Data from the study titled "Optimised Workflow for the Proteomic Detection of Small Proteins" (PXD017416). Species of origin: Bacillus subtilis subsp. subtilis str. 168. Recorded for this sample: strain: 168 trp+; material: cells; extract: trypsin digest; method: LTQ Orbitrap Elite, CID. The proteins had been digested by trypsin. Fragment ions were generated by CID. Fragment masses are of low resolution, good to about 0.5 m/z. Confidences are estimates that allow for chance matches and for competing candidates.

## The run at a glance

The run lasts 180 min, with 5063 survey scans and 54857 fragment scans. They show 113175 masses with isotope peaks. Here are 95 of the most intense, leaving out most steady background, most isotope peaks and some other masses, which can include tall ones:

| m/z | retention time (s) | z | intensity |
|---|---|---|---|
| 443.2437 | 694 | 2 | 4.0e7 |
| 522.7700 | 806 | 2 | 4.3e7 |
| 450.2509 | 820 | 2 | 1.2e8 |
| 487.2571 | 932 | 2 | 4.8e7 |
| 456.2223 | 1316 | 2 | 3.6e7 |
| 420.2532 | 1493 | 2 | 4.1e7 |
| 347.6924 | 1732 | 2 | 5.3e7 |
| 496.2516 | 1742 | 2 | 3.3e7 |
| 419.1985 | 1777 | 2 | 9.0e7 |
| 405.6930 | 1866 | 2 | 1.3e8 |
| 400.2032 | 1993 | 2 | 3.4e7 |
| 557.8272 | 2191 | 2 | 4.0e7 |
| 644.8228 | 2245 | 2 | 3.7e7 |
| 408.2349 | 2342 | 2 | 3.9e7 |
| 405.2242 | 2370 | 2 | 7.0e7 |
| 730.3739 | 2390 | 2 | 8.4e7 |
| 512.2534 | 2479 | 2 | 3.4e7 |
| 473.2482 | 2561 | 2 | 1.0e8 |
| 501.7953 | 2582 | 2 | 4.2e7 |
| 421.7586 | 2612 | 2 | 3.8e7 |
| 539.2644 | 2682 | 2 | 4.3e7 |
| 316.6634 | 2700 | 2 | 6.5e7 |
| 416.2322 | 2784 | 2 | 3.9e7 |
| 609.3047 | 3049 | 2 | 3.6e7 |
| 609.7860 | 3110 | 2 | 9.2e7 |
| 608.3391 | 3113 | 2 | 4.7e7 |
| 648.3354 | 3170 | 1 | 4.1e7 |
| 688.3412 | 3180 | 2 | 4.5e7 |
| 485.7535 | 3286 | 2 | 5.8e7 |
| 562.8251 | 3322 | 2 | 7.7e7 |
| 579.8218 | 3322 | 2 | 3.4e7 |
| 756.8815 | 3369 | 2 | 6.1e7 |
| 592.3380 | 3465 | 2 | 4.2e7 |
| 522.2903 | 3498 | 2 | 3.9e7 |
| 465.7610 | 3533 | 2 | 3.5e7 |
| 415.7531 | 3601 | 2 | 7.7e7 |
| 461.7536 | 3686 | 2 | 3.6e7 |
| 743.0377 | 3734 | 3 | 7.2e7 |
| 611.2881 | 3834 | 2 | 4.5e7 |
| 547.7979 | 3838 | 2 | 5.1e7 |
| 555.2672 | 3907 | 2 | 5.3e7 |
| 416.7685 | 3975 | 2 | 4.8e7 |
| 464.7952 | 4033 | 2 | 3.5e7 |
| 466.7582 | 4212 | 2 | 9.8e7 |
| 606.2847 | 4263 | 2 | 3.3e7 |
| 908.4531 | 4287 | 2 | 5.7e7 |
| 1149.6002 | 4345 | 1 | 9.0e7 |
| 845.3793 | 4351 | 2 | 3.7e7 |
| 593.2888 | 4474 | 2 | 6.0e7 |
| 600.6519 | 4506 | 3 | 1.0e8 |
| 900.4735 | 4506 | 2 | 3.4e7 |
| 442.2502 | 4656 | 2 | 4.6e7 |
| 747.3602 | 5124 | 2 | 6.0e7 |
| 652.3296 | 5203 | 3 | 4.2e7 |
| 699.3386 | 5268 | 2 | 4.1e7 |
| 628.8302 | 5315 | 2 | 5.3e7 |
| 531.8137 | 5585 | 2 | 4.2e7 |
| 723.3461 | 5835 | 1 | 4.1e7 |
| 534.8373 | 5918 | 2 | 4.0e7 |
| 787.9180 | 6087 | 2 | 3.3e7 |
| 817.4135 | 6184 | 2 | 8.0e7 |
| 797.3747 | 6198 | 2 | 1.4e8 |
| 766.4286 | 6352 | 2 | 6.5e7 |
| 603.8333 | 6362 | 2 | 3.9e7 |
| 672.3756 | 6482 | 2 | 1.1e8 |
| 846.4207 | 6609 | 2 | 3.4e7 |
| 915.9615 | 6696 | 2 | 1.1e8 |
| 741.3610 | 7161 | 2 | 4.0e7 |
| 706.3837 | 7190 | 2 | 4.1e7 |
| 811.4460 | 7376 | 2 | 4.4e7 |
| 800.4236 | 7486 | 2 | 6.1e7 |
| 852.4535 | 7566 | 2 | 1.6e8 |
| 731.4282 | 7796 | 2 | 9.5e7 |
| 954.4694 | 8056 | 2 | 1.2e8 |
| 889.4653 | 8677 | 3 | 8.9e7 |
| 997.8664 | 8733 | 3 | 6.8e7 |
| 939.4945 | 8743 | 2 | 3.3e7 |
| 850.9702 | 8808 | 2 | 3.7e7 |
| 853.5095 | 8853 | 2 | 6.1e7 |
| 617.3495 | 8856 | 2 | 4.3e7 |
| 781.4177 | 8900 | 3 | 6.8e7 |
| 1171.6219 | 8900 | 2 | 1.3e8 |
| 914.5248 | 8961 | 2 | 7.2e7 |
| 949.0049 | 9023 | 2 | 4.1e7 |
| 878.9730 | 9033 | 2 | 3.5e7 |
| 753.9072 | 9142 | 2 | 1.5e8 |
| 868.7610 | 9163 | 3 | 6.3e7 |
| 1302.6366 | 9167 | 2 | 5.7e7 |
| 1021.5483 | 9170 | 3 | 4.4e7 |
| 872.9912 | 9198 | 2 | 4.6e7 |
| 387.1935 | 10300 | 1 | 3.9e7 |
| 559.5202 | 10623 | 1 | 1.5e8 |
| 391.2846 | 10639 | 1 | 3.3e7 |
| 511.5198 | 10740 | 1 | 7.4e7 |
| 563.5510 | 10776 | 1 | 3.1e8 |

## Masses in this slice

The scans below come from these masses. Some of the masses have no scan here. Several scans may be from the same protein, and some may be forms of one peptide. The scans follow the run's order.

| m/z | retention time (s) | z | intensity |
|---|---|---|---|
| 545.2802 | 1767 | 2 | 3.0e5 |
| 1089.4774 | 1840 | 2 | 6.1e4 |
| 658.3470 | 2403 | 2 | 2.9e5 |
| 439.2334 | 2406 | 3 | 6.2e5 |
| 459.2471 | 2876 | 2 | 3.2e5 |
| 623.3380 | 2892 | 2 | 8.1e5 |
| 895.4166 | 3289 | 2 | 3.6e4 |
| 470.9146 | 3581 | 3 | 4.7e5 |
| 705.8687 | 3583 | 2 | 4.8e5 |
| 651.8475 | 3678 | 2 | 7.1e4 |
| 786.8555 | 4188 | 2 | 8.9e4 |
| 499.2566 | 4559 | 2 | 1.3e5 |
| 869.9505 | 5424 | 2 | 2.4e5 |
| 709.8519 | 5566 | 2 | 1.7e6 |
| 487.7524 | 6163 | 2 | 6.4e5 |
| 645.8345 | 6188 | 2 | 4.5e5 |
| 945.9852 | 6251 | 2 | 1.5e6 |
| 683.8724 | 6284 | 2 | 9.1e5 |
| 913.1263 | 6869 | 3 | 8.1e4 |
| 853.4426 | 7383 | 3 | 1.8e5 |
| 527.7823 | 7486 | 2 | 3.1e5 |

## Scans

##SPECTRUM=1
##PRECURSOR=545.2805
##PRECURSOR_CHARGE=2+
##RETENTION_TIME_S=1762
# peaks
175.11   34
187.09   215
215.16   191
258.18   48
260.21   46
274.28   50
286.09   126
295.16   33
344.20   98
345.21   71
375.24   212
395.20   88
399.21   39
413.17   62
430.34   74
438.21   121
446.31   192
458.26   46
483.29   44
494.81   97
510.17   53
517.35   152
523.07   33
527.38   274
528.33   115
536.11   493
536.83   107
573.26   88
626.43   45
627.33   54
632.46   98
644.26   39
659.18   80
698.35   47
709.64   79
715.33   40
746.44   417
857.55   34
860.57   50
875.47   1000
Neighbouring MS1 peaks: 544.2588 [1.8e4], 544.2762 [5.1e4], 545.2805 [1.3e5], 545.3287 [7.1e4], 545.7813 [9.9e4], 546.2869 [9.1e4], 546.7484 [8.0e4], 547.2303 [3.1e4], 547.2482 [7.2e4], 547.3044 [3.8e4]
Explained peaks: 175.11 y1+; 187.09 a2+; 215.16 b2+; 274.28 y2+; 344.20 b3+; 375.24 y3+; 430.34 a4+; 438.21 y8++; 446.31 y4+; 458.26 b4+; 494.81 y9++; 517.35 y5+; 536.11 p-H2O++; 573.26 b5+; 626.43 b6-H2O+; 627.33 b6-NH3+; 632.46 y6+; 644.26 b6+; 698.35 b7-NH3+; 715.33 b7+; 746.44 y7+; 857.55 y8-H2O+; 875.47 y8+
Sequences that fit:
- TLENDAATVR - secure
From: Probable metallophosphoesterase YsnB (ysnB, P94559)

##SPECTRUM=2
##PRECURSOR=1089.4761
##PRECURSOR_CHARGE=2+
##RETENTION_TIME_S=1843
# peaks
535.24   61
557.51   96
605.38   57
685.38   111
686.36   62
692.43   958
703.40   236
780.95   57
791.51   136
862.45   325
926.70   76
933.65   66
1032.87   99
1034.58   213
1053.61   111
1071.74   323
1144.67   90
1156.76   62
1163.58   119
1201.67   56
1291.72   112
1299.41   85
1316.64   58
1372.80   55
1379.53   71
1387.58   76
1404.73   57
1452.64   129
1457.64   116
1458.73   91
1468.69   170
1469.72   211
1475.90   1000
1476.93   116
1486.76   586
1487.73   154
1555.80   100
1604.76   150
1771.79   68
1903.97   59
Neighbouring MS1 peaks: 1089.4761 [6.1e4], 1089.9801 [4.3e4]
Explained peaks: 605.38 y5+; 685.38 b6-H2O+; 692.43 y6+; 703.40 b6+; 791.51 y7+; 862.45 y8+; 933.65 y9+; 1032.87 y19++; 1034.58 y10+; 1144.67 b10+; 1163.58 y11+; 1291.72 y12+; 1316.64 b12+; 1387.58 b13+; 1468.69 b14-H2O+; 1469.72 b14-NH3+; 1475.90 y14+; 1476.93 y14+ 13C; 1486.76 b14+; 1487.73 b14+ 13C; 1555.80 b15-H2O+; 1604.76 y15+; 1771.79 b17-NH3+; 1903.97 b18+
Sequences that fit:
- NSEENEPSQETAAVSNTDQK - secure
From: Putative penicillin-binding protein PbpX (pbpX, O31773)

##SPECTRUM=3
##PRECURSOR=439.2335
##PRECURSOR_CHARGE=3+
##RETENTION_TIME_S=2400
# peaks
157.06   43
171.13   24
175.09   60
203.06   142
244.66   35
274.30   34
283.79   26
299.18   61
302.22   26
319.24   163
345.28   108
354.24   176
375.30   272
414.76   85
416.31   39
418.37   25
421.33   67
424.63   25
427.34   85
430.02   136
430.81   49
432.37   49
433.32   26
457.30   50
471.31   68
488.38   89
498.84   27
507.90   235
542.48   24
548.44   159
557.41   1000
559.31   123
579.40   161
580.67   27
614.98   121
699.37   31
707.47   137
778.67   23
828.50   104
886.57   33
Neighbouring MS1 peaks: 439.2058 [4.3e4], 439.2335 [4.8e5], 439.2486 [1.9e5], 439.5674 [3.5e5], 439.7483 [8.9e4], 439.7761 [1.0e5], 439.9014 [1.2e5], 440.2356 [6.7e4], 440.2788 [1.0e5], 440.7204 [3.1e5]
Explained peaks: 157.06 y1-H2O+; 203.06 b2+; 244.66 y4++; 274.30 y2+; 283.79 b6-H2O++; 302.22 b3+; 375.30 y3+; 414.76 b8++; 488.38 y4+; 498.84 y9-H2O++; 507.90 y9++; 548.44 y10-H2O++; 557.41 y10++; 614.98 y11++; 699.37 b7+; 828.50 b8+; 886.57 y8+
Sequences that fit:
- SDVKPGDELTVR - secure
From: RQC P-site tRNA stabilizing factor (rqcP, P37557)

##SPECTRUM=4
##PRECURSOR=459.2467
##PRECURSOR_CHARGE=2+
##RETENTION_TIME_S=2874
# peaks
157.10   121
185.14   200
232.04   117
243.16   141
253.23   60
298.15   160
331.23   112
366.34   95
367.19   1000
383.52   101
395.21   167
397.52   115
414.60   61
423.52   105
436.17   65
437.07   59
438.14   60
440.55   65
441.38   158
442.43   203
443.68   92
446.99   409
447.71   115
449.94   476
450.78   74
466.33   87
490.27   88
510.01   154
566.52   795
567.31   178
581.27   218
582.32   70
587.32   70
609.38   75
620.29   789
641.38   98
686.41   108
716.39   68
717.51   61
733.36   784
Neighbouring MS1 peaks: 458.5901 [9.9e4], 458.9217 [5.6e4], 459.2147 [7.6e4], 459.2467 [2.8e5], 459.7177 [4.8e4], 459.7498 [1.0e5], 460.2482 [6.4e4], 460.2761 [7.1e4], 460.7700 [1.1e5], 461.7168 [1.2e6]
Explained peaks: 157.10 a2+ or y1-H2O+; 185.14 b2+; 232.04 y2+; 298.15 b3+; 331.23 y3+; 367.19 y6++; 449.94 p-H2O++; 587.32 b5+; 620.29 y5+; 686.41 b6+; 716.39 y6-NH3+; 733.36 y6+
Sequences that fit:
- ALLC[+57.0215]EVGR - secure
From: Segregation and condensation protein B (scpB, P35155)

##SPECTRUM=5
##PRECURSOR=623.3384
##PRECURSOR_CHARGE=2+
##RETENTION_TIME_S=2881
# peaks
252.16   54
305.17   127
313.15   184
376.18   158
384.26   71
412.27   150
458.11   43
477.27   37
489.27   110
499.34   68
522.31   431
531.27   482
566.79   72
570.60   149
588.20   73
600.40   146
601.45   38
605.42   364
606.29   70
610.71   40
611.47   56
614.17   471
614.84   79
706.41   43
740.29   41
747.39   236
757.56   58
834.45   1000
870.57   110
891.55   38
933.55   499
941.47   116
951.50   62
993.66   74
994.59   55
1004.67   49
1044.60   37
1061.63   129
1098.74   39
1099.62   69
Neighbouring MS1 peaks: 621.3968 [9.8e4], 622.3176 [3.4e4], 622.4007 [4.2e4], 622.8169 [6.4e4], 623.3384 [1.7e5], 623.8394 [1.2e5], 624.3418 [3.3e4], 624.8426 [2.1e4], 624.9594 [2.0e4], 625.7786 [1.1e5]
Explained peaks: 305.17 y3+; 313.15 b3+; 376.18 y4+; 384.26 a4+; 412.27 b4+; 489.27 y5+; 499.34 b5+; 522.31 y10-H2O++; 531.27 y10++; 566.79 y11++; 600.40 y6-H2O+ or a6+; 614.17 p-H2O++; 740.29 b7-NH3+; 747.39 y7+; 834.45 y8+; 870.57 b8+; 933.55 y9+; 941.47 b9+; 1044.60 y10-NH3+; 1061.63 y10+; 1099.62 b11+
Sequences that fit:
- LAQVSEEIAGTK - secure
From: 4-hydroxy-3-methylbut-2-enyl diphosphate reductase (ispH, P54473)

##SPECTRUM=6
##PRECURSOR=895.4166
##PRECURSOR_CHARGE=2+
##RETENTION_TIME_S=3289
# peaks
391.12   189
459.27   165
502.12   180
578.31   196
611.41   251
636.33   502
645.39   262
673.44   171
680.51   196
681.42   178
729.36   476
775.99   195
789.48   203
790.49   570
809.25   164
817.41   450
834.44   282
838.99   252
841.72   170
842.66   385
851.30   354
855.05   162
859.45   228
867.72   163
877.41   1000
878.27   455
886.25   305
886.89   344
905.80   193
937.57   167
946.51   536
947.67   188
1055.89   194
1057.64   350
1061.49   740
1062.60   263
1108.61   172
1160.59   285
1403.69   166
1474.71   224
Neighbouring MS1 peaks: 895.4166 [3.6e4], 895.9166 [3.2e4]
Explained peaks: 502.12 b4+; 729.36 b6+; 775.99 y13++; 817.41 y7+; 886.89 p-H2O++; 946.51 y8+; 947.67 y8+ 13C; 1061.49 y9+; 1062.60 y9+ 13C; 1160.59 y10+; 1403.69 y12+
Sequences that fit:
- [-17.0265]-QQFDQVDEKNEEVAK - probable
From: Flagellar hook-basal body complex protein FlhP (flhP, P39753)

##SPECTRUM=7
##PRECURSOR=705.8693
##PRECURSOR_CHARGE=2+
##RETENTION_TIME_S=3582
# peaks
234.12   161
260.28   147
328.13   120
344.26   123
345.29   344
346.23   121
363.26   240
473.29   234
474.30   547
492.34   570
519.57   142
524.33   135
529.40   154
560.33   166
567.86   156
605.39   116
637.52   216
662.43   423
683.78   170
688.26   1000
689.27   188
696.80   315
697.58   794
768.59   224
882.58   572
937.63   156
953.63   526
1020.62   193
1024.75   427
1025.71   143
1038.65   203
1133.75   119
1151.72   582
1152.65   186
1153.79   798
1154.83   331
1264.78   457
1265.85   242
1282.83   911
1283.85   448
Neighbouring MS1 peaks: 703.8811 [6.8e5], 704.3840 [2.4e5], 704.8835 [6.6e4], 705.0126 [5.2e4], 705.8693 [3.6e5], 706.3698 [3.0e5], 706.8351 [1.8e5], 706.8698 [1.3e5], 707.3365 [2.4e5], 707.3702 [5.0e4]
Explained peaks: 260.28 y2+; 474.30 y4+; 529.40 b5+; 637.52 y5+; 696.80 p-H2O++; 768.59 y6+; 882.58 y7+; 937.63 b8+; 953.63 y8+; 1020.62 b9-H2O+; 1024.75 y9+; 1025.71 y9+ 13C; 1038.65 b9+; 1133.75 b10-H2O+; 1151.72 b10+; 1152.65 b10+ 13C; 1153.79 y10+; 1154.83 y10+ 13C; 1264.78 b11+; 1265.85 b11+ 13C; 1282.83 y11+; 1283.85 y11+ 13C
Sequences that fit:
- KEEAANMYTILK - secure
From: RQC P-site tRNA stabilizing factor (rqcP, P37557)

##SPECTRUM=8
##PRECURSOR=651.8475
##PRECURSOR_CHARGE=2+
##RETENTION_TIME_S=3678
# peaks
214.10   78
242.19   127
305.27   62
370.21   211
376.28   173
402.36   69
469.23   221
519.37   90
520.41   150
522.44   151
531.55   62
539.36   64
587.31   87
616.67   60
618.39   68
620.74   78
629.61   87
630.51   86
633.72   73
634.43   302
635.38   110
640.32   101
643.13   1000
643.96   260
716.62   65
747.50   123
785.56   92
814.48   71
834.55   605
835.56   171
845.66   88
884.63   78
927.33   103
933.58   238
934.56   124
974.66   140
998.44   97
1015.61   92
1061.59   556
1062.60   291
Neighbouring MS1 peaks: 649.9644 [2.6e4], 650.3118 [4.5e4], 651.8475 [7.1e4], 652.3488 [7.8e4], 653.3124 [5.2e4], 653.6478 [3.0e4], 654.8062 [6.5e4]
Compared with scan 5, the neutral mass is about 57.02 Da heavier. The peaks in common include scan 5's y3+, y4+, y7+, y8+, y9+, y10+ and y10++. Moved by the same mass: scan 5's b3+ to 370.21, b4+ to 469.23, b8+ to 927.33, b9+ to 998.44.
Explained peaks: 214.10 a2+; 242.19 b2+; 305.27 y3+; 370.21 b3+; 376.28 y4+; 469.23 b4+; 522.44 y10-H2O++; 531.55 y10++; 539.36 b5-NH3+; 618.39 y6+; 643.13 p-H2O++; 747.50 y7+; 814.48 b7+; 834.55 y8+; 835.56 y8+ 13C; 927.33 b8+; 933.58 y9+; 934.56 y9+ 13C; 998.44 b9+; 1061.59 y10+; 1062.60 y10+ 13C
Sequences that fit:
- [+57.0215]-LAQVSEEIAGTK - favoured
From: 4-hydroxy-3-methylbut-2-enyl diphosphate reductase (ispH, P54473), if the peptide is right

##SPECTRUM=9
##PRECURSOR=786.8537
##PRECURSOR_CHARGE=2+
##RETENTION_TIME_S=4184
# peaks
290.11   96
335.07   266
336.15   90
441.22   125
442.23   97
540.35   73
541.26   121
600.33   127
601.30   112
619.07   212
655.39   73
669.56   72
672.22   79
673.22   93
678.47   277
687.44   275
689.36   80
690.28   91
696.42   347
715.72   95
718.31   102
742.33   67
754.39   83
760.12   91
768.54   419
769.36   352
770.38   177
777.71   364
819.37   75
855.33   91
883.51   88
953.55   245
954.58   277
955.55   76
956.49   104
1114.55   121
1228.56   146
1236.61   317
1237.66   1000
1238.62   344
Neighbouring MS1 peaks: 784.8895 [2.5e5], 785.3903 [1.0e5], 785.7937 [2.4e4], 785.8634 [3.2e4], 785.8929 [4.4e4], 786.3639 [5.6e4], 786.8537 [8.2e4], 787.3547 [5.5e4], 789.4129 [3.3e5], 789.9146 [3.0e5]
Explained peaks: 441.22 y3-H2O+; 600.33 y5-NH3+; 696.42 b12++; 718.31 y6+; 754.39 b6+; 777.71 p-H2O++; 819.37 y7+; 855.33 b7+; 956.49 b8+; 1114.55 b10+; 1228.56 b11+
Sequences that fit:
- LHWSTETTGTNYY - secure
From: tRNA hydroxylation protein P2 (trhP2, O32035)

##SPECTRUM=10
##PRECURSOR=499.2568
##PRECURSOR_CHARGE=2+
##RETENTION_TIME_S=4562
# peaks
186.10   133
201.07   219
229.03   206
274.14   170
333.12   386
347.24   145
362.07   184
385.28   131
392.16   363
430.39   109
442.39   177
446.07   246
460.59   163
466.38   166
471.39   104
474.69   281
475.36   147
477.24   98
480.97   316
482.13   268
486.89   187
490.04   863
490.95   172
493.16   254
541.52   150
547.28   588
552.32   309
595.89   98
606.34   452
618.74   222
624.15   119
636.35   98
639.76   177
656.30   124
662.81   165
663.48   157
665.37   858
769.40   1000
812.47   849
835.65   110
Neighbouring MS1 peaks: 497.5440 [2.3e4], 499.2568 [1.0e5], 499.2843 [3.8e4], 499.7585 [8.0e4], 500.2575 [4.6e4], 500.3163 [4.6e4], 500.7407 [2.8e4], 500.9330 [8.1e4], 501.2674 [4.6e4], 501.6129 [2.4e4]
Explained peaks: 186.10 b2+; 274.14 y2+; 333.12 b3+; 442.39 y7++; 490.04 p-H2O++; 552.32 y4+; 665.37 y5+; 812.47 y6+
Sequences that fit:
- NAFIDYVR - favoured
From: ECF RNA polymerase sigma factor SigM (sigM, O07582), if the peptide is right

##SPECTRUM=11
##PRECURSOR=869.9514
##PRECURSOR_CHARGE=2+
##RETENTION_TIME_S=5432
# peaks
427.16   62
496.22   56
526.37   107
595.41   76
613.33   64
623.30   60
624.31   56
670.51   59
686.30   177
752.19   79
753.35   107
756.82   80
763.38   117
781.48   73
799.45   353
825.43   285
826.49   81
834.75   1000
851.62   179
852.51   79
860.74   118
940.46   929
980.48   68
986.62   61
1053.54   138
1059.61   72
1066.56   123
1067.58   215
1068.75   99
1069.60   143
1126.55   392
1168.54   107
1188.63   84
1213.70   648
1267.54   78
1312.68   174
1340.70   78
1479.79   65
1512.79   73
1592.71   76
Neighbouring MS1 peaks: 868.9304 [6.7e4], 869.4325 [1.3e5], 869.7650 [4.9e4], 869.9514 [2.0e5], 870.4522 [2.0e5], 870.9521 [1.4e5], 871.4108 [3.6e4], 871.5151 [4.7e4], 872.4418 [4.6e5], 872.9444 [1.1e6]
Explained peaks: 427.16 b4+; 526.37 b5+; 595.41 b6-H2O+; 613.33 b6+; 670.51 b7+; 756.82 y13++; 781.48 b8-H2O+; 799.45 b8+; 825.43 y6-H2O+; 826.49 y6-H2O+ 13C; 860.74 p-H2O++; 940.46 y7+; 1059.61 b10+; 1069.60 y8+; 1126.55 y9+; 1188.63 b11+; 1213.70 y10+; 1312.68 y11+; 1479.79 b13+; 1512.79 y13+; 1592.71 b14+
Sequences that fit:
- IIAEVSGEPYEQYIK - secure
From: Putative penicillin-binding protein PbpX (pbpX, O31773)

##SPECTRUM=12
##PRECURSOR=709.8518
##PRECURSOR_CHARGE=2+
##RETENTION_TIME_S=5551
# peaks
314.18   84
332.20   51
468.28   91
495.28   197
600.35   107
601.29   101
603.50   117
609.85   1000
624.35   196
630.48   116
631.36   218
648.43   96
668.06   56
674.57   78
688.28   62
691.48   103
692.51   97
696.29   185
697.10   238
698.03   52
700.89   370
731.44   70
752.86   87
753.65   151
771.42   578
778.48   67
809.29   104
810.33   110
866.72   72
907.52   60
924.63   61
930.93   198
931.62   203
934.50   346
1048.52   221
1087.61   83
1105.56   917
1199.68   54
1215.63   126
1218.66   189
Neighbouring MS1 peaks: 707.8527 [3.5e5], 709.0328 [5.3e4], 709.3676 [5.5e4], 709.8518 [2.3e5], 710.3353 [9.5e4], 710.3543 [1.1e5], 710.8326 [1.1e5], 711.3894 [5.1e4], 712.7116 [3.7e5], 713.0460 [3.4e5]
Explained peaks: 314.18 b3+; 332.20 y3+; 468.28 b5-NH3+; 495.28 y4+; 609.85 y10++; 624.35 y5+; 631.36 b6-NH3+; 648.43 b6+; 700.89 p-H2O++; 771.42 y6+; 778.48 b7-NH3+; 907.52 b8-NH3+; 924.63 b8+; 934.50 y7+; 1048.52 y8+; 1087.61 b9+; 1105.56 y9+; 1215.63 b10+; 1218.66 y10+
Sequences that fit:
- SLIGNYFEYQGK - secure
From: tRNA hydroxylation protein P2 (trhP2, O32035)

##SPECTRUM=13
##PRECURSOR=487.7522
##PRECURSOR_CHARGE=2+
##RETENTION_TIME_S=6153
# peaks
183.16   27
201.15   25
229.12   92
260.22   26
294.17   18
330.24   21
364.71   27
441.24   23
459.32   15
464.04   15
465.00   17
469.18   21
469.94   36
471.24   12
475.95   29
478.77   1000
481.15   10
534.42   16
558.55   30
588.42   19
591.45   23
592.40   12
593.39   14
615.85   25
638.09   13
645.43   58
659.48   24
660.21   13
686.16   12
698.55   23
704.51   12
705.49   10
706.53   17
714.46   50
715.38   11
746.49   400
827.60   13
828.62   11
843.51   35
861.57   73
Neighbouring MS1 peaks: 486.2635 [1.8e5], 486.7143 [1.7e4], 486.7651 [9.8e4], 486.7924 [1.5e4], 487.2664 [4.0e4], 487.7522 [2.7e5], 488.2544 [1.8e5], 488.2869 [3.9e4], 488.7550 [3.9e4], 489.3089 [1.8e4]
Explained peaks: 201.15 a2+; 229.12 b2+; 330.24 b3+; 441.24 y3+; 478.77 p-H2O++; 645.43 y5+; 746.49 y6+; 843.51 y7-H2O+; 861.57 y7+
Sequences that fit:
- IDTGFFFK - secure
From: tRNA hydroxylation protein P2 (trhP2, O32035)

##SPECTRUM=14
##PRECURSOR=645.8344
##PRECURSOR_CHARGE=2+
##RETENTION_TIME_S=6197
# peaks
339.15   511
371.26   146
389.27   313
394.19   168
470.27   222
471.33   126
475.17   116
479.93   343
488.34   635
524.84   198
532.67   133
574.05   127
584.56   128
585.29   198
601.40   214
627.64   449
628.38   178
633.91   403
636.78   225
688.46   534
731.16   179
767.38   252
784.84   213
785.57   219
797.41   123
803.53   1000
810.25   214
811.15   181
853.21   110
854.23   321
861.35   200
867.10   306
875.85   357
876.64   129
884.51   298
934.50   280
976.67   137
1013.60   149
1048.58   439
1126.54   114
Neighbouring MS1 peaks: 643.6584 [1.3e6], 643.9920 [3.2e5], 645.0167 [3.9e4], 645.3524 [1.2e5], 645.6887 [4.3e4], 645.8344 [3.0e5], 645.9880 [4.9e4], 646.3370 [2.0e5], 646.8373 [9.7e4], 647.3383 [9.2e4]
Explained peaks: 339.15 b3-H2O+; 371.26 y3-H2O+; 389.27 y3+; 470.27 b4-H2O+; 488.34 y4+; 524.84 y9++; 585.29 b5-H2O+; 601.40 y5+; 636.78 p-H2O++; 688.46 y6+; 803.53 y7+; 884.51 b8-H2O+; 934.50 y8+; 1048.58 y9+; 1126.54 b10-H2O+
Sequences that fit:
- ELNMDSIVEIK - secure
From: tRNA hydroxylation protein P2 (trhP2, O32035)

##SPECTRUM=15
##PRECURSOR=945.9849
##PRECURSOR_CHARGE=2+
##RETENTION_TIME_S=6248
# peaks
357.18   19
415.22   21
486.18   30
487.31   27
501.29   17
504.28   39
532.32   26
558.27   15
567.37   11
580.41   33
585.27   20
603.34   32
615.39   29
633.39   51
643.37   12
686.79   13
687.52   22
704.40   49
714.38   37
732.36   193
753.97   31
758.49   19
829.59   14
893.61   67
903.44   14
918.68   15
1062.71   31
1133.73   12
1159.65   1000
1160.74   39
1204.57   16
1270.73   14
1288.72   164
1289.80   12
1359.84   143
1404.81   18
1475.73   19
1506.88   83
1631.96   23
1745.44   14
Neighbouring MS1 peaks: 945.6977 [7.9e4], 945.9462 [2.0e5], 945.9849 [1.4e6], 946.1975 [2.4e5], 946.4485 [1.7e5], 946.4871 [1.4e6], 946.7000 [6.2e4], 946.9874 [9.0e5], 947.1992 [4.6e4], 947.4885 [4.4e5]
Explained peaks: 504.28 a5+; 532.32 b5+; 580.41 y12++; 603.34 b6+; 687.52 y7+; 704.40 a7+; 714.38 b7-H2O+; 732.36 b7+; 753.97 y15++; 758.49 y8+; 1062.71 y11+; 1159.65 y12+; 1160.74 y12+ 13C; 1204.57 b12+; 1270.73 y13-H2O+; 1288.72 y13+; 1289.80 y13+ 13C; 1359.84 y14+; 1475.73 b15+; 1506.88 y15+; 1631.96 b17+
Sequences that fit:
- VEGVFAEPGSC[+57.0215]ASIAGVLK - secure
From: Threonine synthase (thrC, P04990)

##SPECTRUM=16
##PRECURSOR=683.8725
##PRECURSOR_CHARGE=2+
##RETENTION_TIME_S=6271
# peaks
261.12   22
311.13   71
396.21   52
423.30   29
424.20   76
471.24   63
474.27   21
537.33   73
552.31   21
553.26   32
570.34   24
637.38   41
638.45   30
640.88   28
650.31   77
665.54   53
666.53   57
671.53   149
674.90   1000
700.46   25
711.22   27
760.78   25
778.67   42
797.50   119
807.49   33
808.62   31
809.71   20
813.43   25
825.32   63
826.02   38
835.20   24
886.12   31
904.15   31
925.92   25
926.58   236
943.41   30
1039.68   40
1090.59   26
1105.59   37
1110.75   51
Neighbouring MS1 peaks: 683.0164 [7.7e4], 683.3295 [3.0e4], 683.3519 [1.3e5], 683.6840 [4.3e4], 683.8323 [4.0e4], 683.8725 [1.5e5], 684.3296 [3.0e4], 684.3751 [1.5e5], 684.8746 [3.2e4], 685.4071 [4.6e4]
Explained peaks: 311.13 b3-NH3+; 424.20 b4-NH3+; 537.33 y4+; 552.31 b5-H2O+; 553.26 b5-NH3+; 570.34 b5+; 674.90 p-H2O++; 700.46 b6-NH3+; 797.50 y6+; 813.43 b7-NH3+; 926.58 y7+; 1039.68 y8+; 1090.59 b9-NH3+; 1110.75 y9+
Sequences that fit:
- QQAIEFINYLK - secure
From: HTH-type transcriptional regulator Xre (xre, P23789)

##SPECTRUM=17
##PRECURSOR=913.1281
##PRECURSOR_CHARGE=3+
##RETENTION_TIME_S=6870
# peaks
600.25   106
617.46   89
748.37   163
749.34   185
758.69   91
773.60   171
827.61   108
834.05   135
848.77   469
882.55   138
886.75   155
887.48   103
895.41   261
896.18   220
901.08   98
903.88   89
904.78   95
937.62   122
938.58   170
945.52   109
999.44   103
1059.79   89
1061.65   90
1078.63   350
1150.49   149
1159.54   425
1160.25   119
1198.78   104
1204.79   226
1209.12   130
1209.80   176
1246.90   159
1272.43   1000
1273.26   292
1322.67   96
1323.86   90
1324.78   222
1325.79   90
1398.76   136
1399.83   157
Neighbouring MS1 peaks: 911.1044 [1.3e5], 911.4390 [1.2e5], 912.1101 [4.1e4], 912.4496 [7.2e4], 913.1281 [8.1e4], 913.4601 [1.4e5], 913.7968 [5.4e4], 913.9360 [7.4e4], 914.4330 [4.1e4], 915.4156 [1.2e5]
Explained peaks: 600.25 b13++ or y10++; 848.77 y24+++; 886.75 b18-H2O++; 903.88 y16++; 1061.65 y9+; 1159.54 y22++; 1198.78 y10+ or b13+; 1246.90 b24++; 1272.43 y24++
Sequences that fit:
- GHPEPEGAVGVAPEIVHLVETEEDVK - probable
From: 4-hydroxy-3-methylbut-2-enyl diphosphate reductase (ispH, P54473)

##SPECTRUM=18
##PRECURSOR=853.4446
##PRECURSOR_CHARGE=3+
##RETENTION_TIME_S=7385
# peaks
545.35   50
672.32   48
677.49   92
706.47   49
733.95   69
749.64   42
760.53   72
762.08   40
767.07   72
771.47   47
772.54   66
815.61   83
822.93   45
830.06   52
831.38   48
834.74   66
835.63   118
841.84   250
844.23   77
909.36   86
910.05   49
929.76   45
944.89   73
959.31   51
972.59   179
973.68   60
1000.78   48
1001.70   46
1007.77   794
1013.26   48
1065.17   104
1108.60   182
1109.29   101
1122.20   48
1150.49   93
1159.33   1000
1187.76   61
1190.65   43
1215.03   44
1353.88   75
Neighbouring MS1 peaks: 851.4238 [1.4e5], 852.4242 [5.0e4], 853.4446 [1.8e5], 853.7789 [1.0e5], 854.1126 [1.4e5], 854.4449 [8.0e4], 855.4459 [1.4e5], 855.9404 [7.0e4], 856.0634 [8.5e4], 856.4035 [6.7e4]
Explained peaks: 545.35 b5+; 677.49 y12++; 760.53 y7+; 815.61 y14++; 909.36 y16++; 959.31 y17++; 972.59 y9+; 973.68 y9+ 13C; 1007.77 y18++; 1065.17 y19++; 1108.60 y20++; 1150.49 b21++ or y21-H2O++; 1159.33 y21++; 1187.76 b11-H2O+; 1353.88 y12+
Sequences that fit:
- LQTSDPVSTYLPHFPN[+0.9840]GQTITLK - probable
From: Putative penicillin-binding protein PbpX (pbpX, O31773)

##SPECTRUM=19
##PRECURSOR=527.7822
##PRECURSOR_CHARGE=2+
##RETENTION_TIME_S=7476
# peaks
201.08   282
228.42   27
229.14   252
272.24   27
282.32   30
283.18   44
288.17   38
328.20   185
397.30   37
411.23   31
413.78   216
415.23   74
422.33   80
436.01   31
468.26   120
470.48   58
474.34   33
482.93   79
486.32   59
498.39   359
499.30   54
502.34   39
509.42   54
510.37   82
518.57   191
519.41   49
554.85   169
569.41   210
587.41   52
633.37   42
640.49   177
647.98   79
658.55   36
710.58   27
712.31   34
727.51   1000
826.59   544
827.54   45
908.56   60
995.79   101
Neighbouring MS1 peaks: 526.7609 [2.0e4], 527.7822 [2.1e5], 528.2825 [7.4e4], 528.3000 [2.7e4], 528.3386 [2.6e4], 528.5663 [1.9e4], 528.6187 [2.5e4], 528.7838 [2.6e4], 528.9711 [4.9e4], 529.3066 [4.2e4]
Explained peaks: 201.08 a2+; 229.14 b2+; 328.20 b3+; 397.30 b4-H2O+; 413.78 y7++; 415.23 b4+; 422.33 y3+; 468.26 b5-H2O+; 470.48 y8++; 486.32 b5+; 518.57 p-H2O++; 569.41 y4+; 633.37 b6+; 640.49 y5+; 710.58 y6-NH3+; 727.51 y6+; 826.59 y7+; 827.54 y7+ 13C; 908.56 b8+
Sequences that fit:
- DLVSAFFQK - secure
From: Uncharacterized protein YxbD (yxbD, P46328)

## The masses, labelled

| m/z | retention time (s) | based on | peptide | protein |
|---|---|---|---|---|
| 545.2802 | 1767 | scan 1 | TLENDAATVR | ysnB |
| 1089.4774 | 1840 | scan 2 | NSEENEPSQETAAVSNTDQK | pbpX |
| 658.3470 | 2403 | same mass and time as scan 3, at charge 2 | SDVKPGDELTVR | rqcP |
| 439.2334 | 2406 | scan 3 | SDVKPGDELTVR | rqcP |
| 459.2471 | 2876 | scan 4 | ALLC[+57.0215]EVGR | scpB |
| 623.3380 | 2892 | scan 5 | LAQVSEEIAGTK | ispH |
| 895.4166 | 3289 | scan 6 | [-17.0265]-QQFDQVDEKNEEVAK | flhP |
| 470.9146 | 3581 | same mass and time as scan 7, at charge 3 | KEEAANMYTILK | rqcP |
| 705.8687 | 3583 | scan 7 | KEEAANMYTILK | rqcP |
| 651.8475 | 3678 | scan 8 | [+57.0215]-LAQVSEEIAGTK (uncertain) | ispH, if the peptide is right |
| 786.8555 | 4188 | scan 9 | LHWSTETTGTNYY | trhP2 |
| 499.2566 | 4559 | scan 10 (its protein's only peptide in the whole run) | NAFIDYVR (uncertain) | sigM, if the peptide is right (rests on one peptide) |
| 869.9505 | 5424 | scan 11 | IIAEVSGEPYEQYIK | pbpX |
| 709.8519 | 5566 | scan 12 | SLIGNYFEYQGK | trhP2 |
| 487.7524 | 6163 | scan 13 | IDTGFFFK | trhP2 |
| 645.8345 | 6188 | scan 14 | ELNMDSIVEIK | trhP2 |
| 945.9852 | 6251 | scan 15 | VEGVFAEPGSC[+57.0215]ASIAGVLK | thrC |
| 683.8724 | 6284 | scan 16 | QQAIEFINYLK | xre |
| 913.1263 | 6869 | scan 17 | GHPEPEGAVGVAPEIVHLVETEEDVK | ispH |
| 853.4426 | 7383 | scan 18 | LQTSDPVSTYLPHFPN[+0.9840]GQTITLK | pbpX |
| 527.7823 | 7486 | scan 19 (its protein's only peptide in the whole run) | DLVSAFFQK | yxbD (rests on one peptide) |

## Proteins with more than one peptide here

- Scans 2, 11 and 18: 3 peptides of Putative penicillin-binding protein PbpX (pbpX, O31773). These scans cover residues 43-62, 153-175 and 228-242 of its 391 residues.
- Scans 3 and 7: 2 peptides of RQC P-site tRNA stabilizing factor (rqcP, P37557). These scans cover residues 39-50 and 69-80 of its 86 residues.
- Scans 5 and 17: 2 peptides of 4-hydroxy-3-methylbut-2-enyl diphosphate reductase (ispH, P54473). These scans cover residues 130-155 and 232-243 of its 314 residues. Scan 8 may belong here too.
- Scans 9, 12, 13 and 14: 4 peptides of tRNA hydroxylation protein P2 (trhP2, O32035). These scans cover residues 112-124, 142-152, 175-186 and 298-305 of its 309 residues.